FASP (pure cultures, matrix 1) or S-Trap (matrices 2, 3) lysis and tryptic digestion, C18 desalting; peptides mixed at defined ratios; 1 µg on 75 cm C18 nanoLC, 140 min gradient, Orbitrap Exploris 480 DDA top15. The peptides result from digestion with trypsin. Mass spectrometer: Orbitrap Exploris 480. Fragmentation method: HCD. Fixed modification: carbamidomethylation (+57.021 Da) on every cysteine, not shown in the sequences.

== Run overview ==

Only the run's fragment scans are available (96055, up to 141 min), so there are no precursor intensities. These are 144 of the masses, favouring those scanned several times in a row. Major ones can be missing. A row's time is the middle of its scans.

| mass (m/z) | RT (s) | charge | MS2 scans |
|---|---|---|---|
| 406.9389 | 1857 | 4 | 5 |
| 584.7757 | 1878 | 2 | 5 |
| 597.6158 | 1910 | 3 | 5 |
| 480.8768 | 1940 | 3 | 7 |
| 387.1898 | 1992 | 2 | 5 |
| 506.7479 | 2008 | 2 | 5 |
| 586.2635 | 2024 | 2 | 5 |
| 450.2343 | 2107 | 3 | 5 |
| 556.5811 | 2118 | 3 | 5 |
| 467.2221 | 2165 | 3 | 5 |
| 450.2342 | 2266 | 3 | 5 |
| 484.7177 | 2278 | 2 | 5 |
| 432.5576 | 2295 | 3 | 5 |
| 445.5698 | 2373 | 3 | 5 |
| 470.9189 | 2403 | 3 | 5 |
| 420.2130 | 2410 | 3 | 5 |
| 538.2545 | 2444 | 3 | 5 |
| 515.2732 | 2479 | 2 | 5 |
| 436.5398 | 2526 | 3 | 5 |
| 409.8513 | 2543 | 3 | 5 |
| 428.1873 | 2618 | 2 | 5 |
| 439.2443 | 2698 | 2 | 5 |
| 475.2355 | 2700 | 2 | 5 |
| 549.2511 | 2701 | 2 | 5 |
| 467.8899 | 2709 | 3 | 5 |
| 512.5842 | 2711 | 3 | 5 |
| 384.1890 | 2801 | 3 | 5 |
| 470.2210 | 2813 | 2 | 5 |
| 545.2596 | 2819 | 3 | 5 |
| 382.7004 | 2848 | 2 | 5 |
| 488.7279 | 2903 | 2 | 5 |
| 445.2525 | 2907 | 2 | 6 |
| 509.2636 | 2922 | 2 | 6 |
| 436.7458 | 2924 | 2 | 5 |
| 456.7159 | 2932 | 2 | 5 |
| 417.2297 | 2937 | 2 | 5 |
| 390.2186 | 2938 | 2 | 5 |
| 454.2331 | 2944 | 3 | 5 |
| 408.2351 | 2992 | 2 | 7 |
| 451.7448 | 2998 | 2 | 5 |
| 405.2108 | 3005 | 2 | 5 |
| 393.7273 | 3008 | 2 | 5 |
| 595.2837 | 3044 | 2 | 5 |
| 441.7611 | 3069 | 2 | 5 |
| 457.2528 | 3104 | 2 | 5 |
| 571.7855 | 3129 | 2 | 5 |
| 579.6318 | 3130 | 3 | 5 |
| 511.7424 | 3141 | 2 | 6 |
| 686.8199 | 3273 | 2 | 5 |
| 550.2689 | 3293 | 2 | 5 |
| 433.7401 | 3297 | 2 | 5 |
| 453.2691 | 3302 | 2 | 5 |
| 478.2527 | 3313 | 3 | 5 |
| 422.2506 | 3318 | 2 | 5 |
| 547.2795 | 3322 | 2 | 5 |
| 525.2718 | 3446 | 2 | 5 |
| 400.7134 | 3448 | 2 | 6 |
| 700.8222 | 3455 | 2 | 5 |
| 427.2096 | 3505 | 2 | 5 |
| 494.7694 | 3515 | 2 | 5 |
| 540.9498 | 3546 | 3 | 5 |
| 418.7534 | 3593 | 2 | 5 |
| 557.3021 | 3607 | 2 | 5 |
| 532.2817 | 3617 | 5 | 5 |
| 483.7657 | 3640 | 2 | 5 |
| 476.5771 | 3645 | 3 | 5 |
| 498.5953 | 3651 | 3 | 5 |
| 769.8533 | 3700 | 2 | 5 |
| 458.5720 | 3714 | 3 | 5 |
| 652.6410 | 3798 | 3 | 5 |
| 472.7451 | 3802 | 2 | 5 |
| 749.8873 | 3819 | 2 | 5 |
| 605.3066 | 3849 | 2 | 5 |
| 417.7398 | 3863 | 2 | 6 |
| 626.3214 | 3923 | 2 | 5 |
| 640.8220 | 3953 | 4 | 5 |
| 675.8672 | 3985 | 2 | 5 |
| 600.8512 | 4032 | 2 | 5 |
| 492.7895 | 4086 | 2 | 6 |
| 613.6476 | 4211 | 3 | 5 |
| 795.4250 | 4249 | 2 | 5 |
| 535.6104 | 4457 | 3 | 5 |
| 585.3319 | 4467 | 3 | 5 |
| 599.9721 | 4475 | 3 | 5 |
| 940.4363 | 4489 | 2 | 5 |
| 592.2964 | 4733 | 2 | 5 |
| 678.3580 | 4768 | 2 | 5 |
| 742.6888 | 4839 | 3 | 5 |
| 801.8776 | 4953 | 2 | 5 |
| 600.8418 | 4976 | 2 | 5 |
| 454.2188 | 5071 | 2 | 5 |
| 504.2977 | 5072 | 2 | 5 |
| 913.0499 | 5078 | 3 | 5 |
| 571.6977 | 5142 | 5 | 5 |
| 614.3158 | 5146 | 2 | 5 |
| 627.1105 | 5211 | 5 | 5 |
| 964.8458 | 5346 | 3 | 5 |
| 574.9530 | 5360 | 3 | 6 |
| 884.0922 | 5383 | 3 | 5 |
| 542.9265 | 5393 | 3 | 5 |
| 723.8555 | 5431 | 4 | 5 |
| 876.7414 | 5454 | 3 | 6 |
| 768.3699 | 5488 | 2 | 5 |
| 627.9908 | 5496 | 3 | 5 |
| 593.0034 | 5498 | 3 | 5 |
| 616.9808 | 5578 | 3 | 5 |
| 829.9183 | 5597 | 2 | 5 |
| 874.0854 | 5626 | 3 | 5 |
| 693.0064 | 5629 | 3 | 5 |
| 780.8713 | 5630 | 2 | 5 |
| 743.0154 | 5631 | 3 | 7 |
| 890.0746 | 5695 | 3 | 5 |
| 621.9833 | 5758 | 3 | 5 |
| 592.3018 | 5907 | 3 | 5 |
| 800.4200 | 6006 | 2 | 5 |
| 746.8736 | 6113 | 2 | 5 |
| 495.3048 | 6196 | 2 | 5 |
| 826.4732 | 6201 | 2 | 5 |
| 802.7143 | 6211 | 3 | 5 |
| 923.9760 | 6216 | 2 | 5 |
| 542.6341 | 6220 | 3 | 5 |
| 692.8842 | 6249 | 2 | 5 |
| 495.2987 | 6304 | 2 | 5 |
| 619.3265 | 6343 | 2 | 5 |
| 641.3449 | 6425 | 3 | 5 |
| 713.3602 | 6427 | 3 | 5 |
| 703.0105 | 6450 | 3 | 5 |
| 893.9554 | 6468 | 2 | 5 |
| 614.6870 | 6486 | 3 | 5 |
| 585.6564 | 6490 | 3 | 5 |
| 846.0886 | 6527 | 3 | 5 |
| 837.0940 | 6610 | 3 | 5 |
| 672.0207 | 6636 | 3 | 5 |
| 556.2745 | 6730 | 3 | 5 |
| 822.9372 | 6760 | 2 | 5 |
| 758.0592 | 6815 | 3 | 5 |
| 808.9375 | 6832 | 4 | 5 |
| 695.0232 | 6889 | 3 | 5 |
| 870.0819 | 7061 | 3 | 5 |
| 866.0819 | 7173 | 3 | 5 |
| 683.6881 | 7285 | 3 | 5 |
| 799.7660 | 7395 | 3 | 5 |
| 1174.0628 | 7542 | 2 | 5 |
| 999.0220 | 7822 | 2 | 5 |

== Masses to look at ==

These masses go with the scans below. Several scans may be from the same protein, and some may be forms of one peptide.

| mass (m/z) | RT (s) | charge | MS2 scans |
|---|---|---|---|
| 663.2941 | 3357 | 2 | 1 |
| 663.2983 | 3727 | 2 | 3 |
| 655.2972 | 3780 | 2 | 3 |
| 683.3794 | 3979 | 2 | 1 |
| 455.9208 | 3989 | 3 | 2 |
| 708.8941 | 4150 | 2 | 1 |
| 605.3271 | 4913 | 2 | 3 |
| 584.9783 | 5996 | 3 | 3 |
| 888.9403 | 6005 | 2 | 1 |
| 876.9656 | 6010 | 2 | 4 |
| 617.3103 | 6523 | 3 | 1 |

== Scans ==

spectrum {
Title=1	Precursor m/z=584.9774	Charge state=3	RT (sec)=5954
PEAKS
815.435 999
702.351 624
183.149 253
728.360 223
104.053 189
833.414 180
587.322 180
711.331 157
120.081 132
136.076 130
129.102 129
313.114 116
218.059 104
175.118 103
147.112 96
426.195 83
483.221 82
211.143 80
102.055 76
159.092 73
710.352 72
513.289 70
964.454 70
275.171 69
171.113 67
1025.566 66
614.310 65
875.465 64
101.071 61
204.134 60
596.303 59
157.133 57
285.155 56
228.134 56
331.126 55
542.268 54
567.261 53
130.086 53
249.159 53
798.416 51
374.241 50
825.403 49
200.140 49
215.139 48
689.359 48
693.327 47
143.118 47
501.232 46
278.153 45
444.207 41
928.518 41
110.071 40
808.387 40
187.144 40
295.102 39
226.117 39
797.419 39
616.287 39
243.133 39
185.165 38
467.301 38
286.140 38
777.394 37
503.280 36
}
Fragment matches: 101.071 (immonium Q); 102.055 (a1); 143.118 (internal-LG-CO); 171.113 (internal-LG); 175.118 (y1); 183.149 (internal-PI-CO); 200.140 (internal-NL-CO); 211.143 (internal-PI); 228.134 (internal-NL); 285.155 (internal-NLG); 286.140 (internal-IDG); 313.114 (b3-H2O); 331.126 (b3); 426.195 (b4-H2O); 444.207 (b4); 483.221 (b5-H2O); 501.232 (b5); 513.289 (y9++); 587.322 (y5); 596.303 (b6-H2O); 614.310 (b6); 702.351 (y6); 710.352 (b7-H2O); 711.331 (b7-NH3); 728.360 (b7); 797.419 (y7-H2O); 798.416 (y7-NH3); 808.387 (b8-NH3); 815.435 (y7); 825.403 (b8); 928.518 (y8); 1025.566 (y9)
First choice: ESNLGLNPIIDGQNLR
Posterior probability: 0.99
From: Ribosome-recycling factor (frr, Q1MH51, Rhizobium johnstonii)

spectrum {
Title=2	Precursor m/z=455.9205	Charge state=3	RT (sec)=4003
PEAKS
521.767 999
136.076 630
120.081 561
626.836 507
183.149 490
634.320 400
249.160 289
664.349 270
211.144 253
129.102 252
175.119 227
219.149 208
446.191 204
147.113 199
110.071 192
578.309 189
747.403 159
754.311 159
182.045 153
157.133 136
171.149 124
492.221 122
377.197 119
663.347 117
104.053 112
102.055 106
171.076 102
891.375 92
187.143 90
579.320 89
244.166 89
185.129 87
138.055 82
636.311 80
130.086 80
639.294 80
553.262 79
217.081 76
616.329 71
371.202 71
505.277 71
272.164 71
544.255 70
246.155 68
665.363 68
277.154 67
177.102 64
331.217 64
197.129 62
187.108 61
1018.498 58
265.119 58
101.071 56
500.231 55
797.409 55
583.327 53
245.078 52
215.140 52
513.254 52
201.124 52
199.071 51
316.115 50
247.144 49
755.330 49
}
Fragment matches: 102.055 (immonium E); 175.119 (y1); 183.149 (a2); 211.144 (b2); 331.217 (y2); 513.254 (y8-NH3++); 521.767 (y8++); 578.309 (y9++); 626.836 (y10++)
First choice: IPLPELNEERR
Posterior probability: 0.99
From: Ribosome-recycling factor (frr, Q1MH51, Rhizobium johnstonii)
Probable second peptide in the scan: DM[Oxidation]TIHDFDMAR (3+), giving 246.155 (y2); 377.197 (y3); 492.221 (y4); 639.294 (y5); 891.375 (y7)

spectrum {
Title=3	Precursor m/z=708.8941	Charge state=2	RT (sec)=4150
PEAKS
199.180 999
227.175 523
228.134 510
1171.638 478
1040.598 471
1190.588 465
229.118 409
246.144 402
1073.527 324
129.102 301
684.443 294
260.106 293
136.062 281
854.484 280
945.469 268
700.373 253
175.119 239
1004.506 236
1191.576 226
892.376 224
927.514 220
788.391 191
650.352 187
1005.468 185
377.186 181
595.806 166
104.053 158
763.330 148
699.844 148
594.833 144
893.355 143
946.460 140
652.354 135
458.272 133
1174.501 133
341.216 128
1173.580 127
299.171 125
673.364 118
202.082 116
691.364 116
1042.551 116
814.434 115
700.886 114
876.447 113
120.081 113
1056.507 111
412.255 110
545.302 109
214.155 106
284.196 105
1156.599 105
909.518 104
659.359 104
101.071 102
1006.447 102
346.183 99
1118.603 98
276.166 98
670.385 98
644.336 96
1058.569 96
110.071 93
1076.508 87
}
Fragment matches: 101.071 (immonium Q); 104.053 (immonium M); 199.180 (a2); 227.175 (b2); 228.134 (y2-H2O); 229.118 (y2-NH3); 246.144 (y2); 260.106 (internal-MQ); 284.196 (b3); 377.186 (y3); 595.806 (y10++); 650.352 (b11++); 652.354 (y11++); 700.373 (precursor-NH3++); 876.447 (y7); 927.514 (b8); 1040.598 (b9); 1171.638 (b10); 1173.580 (y10-NH3)
First choice: LLGEKEKEIMQV
Posterior probability: 0.99
From: Ribosome-recycling factor (frr, Q1MH51, Rhizobium johnstonii)

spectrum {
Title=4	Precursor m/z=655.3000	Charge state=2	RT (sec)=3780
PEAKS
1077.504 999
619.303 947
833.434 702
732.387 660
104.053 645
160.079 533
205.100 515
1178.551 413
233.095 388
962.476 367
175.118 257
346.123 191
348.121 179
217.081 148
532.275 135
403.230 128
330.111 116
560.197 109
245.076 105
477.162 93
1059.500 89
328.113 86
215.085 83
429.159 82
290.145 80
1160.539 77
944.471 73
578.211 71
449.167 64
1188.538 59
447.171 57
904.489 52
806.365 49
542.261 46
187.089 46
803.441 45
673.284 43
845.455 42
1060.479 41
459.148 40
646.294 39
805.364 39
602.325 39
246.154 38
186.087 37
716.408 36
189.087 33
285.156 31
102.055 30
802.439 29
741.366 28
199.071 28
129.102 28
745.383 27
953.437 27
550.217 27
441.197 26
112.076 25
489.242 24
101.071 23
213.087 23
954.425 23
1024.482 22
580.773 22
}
Fragment matches: 102.055 (immonium E); 104.053 (immonium M); 175.118 (y1); 189.087 (internal-TD-CO); 199.071 (internal-TD-H2O); 205.100 (a2); 215.085 (b2-H2O); 217.081 (internal-TD); 233.095 (b2); 245.076 (internal-DE); 290.145 (y2); 328.113 (internal-TDE-H2O); 330.111 (b3-H2O); 346.123 (internal-TDE); 348.121 (b3); 403.230 (y3); 447.171 (internal-TDET); 449.167 (a4); 477.162 (b4); 532.275 (y4); 550.217 (a5); 560.197 (b5-H2O); 578.211 (b5); 580.773 (y10-H2O++); 619.303 (y5); 646.294 (precursor-H2O++); 673.284 (b6-H2O); 732.387 (y6); 833.434 (y7); 944.471 (y8-H2O); 962.476 (y8); 1059.500 (y9-H2O); 1060.479 (y9-NH3); 1077.504 (y9); 1160.539 (y10-H2O); 1178.551 (y10)
First choice: MTDETISEIDR
Posterior probability: 0.99
From: Ribosome-recycling factor (frr, Q1MH51, Rhizobium johnstonii)

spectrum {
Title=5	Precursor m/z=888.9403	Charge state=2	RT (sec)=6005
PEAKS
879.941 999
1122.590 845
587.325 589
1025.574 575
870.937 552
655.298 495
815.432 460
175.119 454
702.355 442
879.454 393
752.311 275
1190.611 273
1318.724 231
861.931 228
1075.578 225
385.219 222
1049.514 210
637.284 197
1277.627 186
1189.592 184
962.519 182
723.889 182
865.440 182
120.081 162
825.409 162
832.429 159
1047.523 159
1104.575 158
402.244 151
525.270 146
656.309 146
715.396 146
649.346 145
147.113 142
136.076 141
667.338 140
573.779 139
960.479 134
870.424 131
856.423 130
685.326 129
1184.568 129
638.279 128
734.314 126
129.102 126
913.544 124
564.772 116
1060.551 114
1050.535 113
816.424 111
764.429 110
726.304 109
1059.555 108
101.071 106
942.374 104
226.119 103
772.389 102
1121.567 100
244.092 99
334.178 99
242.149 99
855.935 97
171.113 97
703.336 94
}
Fragment matches: nothing assigned
First choice: no peptide assigned

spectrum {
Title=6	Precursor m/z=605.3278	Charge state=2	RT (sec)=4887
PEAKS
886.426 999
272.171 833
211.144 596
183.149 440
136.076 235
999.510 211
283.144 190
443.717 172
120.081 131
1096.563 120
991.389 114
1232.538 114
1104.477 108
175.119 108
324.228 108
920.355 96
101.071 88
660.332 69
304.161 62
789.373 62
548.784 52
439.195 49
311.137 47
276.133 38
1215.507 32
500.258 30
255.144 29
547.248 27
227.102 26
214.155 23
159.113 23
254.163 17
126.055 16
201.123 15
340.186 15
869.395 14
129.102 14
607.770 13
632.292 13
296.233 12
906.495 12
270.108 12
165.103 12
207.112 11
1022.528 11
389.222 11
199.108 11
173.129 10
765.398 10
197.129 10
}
Relative to scan 2, the neutral mass is about 156.10 Da lighter. The peaks in common include scan 2's b2 and y1. Shifted by that mass, divided by the ion's charge: that scan's y8++ to 443.717 (y7++ here), y9++ to 500.258 (y8++ here), y10++ to 548.784 (y9++ here).
Fragment matches: 175.119 (y1); 183.149 (a2); 199.108 (internal-PE-CO); 211.144 (b2); 227.102 (internal-PE); 296.233 (a3); 304.161 (y2); 324.228 (b3); 340.186 (internal-LPE); 443.717 (y7++); 500.258 (y8++); 547.248 (y4); 548.784 (y9++); 660.332 (y5); 789.373 (y6); 869.395 (y7-NH3); 886.426 (y7); 906.495 (b8); 999.510 (y8); 1096.563 (y9)
First choice: IPLPELNEER
Posterior probability: 0.99
From: Ribosome-recycling factor (frr, Q1MH51, Rhizobium johnstonii)

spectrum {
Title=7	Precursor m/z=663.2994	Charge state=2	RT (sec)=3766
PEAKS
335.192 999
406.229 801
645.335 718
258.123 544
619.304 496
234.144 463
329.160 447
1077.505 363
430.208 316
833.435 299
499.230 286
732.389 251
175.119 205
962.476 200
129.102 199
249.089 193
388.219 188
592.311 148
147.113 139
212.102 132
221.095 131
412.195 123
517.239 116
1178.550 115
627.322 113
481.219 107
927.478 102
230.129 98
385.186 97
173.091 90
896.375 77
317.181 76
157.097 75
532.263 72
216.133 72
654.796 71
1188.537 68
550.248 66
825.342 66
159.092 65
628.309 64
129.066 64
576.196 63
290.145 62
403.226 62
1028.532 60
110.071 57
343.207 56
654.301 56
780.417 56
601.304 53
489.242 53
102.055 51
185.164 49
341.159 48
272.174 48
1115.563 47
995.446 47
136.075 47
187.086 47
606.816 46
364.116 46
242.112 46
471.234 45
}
Relative to scan 4, this peptide measures about 16.00 Da heavier. Recurring here: that scan's y3, y4, y5, y6, y7, y8, y9 and y10. Moved by the same mass: scan 4's b2 to 249.089, b3 to 364.116.
Fragment matches: 102.055 (immonium E); 175.119 (y1); 221.095 (a2); 249.089 (b2); 290.145 (y2); 364.116 (b3); 403.226 (y3); 532.263 (y4); 576.196 (b5-H2O); 619.304 (y5); 732.389 (y6); 833.435 (y7); 962.476 (y8); 1077.505 (y9); 1178.550 (y10)
First choice: M[Oxidation]TDETISEIDR
Posterior probability: 0.99
From: Ribosome-recycling factor (frr, Q1MH51, Rhizobium johnstonii)

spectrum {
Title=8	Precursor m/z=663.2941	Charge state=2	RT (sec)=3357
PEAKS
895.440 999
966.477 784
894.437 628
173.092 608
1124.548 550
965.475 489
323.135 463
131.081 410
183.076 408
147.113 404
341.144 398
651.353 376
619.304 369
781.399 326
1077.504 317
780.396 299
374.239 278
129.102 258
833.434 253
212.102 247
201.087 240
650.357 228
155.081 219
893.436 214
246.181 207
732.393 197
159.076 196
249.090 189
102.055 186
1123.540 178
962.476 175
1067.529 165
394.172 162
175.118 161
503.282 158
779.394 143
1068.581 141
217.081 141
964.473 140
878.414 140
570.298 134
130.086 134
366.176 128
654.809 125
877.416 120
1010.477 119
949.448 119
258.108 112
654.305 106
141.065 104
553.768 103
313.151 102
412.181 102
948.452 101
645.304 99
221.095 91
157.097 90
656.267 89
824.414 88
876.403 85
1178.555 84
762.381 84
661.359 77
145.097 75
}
The same precursor as scan 7, but 7 min earlier. Shared peaks include that scan's b2, y1, y5, y6, y7, y8, y9 and y10.
Fragment matches: 102.055 (immonium E); 175.118 (y1); 221.095 (a2); 249.090 (b2); 619.304 (y5); 732.393 (y6); 833.434 (y7); 962.476 (y8); 1077.504 (y9); 1178.555 (y10)
First choice: M[Oxidation]TDETISEIDR
Posterior probability: 0.90
From: Ribosome-recycling factor (frr, Q1MH51, Rhizobium johnstonii)
Probable second peptide in the scan: EAGTANEFEGAVK (2+), giving 147.113 (y1); 201.087 (b2); 246.181 (y2); 258.108 (b3); 374.239 (y4); 503.282 (y5); 779.394 (y7); 893.436 (y8); 964.473 (y9)

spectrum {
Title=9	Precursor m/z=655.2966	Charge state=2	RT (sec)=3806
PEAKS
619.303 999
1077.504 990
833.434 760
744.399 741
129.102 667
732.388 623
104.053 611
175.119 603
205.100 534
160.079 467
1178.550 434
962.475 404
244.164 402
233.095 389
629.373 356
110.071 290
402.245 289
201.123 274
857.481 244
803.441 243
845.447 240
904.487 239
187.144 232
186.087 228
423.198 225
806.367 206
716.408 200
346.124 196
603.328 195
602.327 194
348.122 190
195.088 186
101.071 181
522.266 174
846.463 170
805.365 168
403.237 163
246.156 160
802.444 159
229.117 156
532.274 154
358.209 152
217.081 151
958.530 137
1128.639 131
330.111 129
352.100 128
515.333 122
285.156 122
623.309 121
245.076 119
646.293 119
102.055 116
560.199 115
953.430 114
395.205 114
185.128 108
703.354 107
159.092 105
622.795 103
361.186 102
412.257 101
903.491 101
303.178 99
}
The same precursor as scan 4 and at about the same time. The peaks in common include that scan's y1, y4, y5, y6, y7, y8, y9 and y10.
Fragment matches: 102.055 (immonium E); 104.053 (immonium M); 175.119 (y1); 201.123 (internal-IS); 205.100 (a2); 217.081 (internal-TD); 233.095 (b2); 245.076 (internal-DE); 330.111 (b3-H2O); 346.124 (internal-TDE); 348.122 (b3); 532.274 (y4); 560.199 (b5-H2O); 619.303 (y5); 646.293 (precursor-H2O++); 732.388 (y6); 833.434 (y7); 962.475 (y8); 1077.504 (y9); 1178.550 (y10)
First choice: MTDETISEIDR
Posterior probability: 0.90
From: Ribosome-recycling factor (frr, Q1MH51, Rhizobium johnstonii)
Probable second peptide in the scan: VEGHVSSTKPLSHQGTLIDNIQVR (4+), giving 229.117 (b2); 402.245 (y3); 423.198 (b4); 515.333 (y4); 522.266 (b5); 629.373 (y5); 744.399 (y6); 857.481 (y7); 1128.639 (y10)

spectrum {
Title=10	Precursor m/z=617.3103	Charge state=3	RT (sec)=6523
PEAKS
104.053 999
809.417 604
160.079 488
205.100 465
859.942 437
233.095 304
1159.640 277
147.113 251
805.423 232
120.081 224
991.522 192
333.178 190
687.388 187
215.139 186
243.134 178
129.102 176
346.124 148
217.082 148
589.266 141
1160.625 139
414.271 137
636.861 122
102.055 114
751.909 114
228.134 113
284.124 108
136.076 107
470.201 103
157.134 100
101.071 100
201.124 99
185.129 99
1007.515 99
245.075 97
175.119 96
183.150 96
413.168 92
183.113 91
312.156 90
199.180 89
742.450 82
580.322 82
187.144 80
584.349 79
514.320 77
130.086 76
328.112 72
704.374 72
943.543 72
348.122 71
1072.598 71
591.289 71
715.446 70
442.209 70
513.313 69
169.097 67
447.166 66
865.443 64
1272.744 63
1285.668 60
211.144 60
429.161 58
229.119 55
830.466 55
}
Relative to scan 4, this peptide measures about 540.32 Da heavier. The peaks in common include scan 4's b2 and b3. Moved by the same mass: scan 4's y1 to 715.446 (y6 here), y2 to 830.466 (y7 here), y3 to 943.543 (y8 here), y4 to 1072.598 (y9 here), y5 to 1159.640 (y10 here).
Fragment matches: 102.055 (immonium E); 104.053 (immonium M); 129.102 (y1-H2O); 130.086 (y1-NH3); 147.113 (y1); 183.113 (internal-IS-H2O); 187.144 (internal-TI-CO); 201.124 (internal-IS); 205.100 (a2); 215.139 (internal-TI); 217.082 (internal-TD); 229.119 (internal-ID); 233.095 (b2); 243.134 (internal-EI); 245.075 (internal-DE); 328.112 (internal-TDE-H2O); 333.178 (y3); 346.124 (internal-TDE); 348.122 (b3); 580.322 (y10++); 636.861 (y11++); 687.388 (y12++); 715.446 (y6); 751.909 (y13++); 809.417 (y14++); 830.466 (y7); 859.942 (y15++); 943.543 (y8); 1072.598 (y9); 1159.640 (y10)
First choice: MTDETISEIDRLLGEK
Posterior probability: 0.99
From: Ribosome-recycling factor (frr, Q1MH51, Rhizobium johnstonii)

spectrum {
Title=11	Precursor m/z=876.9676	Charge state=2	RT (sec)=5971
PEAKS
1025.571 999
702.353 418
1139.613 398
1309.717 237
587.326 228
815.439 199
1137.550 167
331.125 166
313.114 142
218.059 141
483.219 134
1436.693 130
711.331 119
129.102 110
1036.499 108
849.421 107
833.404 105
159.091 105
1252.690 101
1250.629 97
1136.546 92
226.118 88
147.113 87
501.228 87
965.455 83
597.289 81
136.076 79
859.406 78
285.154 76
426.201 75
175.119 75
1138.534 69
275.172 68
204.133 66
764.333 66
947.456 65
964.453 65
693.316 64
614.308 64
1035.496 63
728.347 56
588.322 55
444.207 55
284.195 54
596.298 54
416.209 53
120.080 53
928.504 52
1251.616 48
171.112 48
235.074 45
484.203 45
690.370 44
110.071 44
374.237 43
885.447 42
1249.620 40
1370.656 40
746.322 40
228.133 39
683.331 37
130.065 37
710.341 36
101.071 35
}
Same neutral mass as scan 1, at another charge and at about the same time. Shared peaks include that scan's b6, b7, y1, y5, y6, y7, y8 and y9.
Fragment matches: 101.071 (immonium Q); 171.112 (internal-LG); 175.119 (y1); 228.133 (internal-NL); 284.195 (internal-LGL); 285.154 (internal-NLG); 313.114 (b3-H2O); 331.125 (b3); 416.209 (a4); 426.201 (b4-H2O); 444.207 (b4); 483.219 (b5-H2O); 484.203 (b5-NH3); 501.228 (b5); 587.326 (y5); 596.298 (b6-H2O); 597.289 (b6-NH3); 614.308 (b6); 702.353 (y6); 710.341 (b7-H2O); 711.331 (b7-NH3); 728.347 (b7); 815.439 (y7); 928.504 (y8); 1025.571 (y9); 1139.613 (y10); 1252.690 (y11); 1309.717 (y12)
First choice: ESNLGLNPIIDGQNLR
Posterior probability: 0.99
From: Ribosome-recycling factor (frr, Q1MH51, Rhizobium johnstonii)
Probable second peptide in the scan: GCVGELTAMGSWEVAGK (2+), giving 147.113 (y1); 204.133 (y2); 218.059 (b2); 275.172 (y3); 374.237 (y4); 964.453 (y9); 1249.620 (y12)

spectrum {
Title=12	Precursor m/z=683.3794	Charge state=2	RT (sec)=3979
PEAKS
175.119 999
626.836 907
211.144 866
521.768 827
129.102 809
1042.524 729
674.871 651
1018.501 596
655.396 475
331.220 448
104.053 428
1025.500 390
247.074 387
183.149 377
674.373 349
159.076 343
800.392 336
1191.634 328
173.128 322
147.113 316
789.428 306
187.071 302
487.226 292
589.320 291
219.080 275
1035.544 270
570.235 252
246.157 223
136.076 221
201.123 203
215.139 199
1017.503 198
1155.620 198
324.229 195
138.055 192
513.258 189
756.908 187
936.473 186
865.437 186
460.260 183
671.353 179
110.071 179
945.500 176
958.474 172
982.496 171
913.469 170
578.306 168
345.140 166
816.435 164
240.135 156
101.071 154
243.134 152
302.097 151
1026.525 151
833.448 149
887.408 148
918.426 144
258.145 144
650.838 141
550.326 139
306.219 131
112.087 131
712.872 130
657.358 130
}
Same neutral mass as scan 2, at another charge and at about the same time. Shared peaks include scan 2's b2, y1, y2, y8++, y9++ and y10++.
Fragment matches: 112.087 (immonium R-NH3); 175.119 (y1); 183.149 (a2); 211.144 (b2); 215.139 (internal-EL-CO); 243.134 (internal-EL); 306.219 (b3-H2O); 324.229 (b3); 331.220 (y2); 460.260 (y3); 513.258 (y8-NH3++); 521.768 (y8++); 550.326 (b5); 578.306 (y9++); 626.836 (y10++); 674.373 (precursor-H2O++); 674.871 (precursor-NH3++); 816.435 (y6); 1018.501 (b9-NH3); 1025.500 (y8-NH3); 1035.544 (b9); 1042.524 (y8); 1155.620 (y9); 1191.634 (b10)
First choice: IPLPELNEERR
Posterior probability: 0.99
From: Ribosome-recycling factor (frr, Q1MH51, Rhizobium johnstonii)

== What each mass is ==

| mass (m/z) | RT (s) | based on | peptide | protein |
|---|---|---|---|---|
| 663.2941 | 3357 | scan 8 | M[Oxidation]TDETISEIDR | frr |
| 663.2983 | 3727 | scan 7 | M[Oxidation]TDETISEIDR | frr |
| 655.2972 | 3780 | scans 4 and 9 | MTDETISEIDR | frr |
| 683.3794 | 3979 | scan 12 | IPLPELNEERR | frr |
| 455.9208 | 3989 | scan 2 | IPLPELNEERR | frr |
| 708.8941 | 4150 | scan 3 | LLGEKEKEIMQV | frr |
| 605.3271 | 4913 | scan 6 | IPLPELNEER | frr |
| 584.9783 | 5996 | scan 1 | ESNLGLNPIIDGQNLR | frr |
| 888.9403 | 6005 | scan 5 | no label | - |
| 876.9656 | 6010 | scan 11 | ESNLGLNPIIDGQNLR | frr |
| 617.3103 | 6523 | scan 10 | MTDETISEIDRLLGEK | frr |

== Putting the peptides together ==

- Scans 1, 2, 3, 4, 6, 7, 8, 9, 10, 11 and 12: 6 peptides of Ribosome-recycling factor (frr, Q1MH51, Rhizobium johnstonii). These scans cover residues 85-111 and 164-186 of its 186 residues.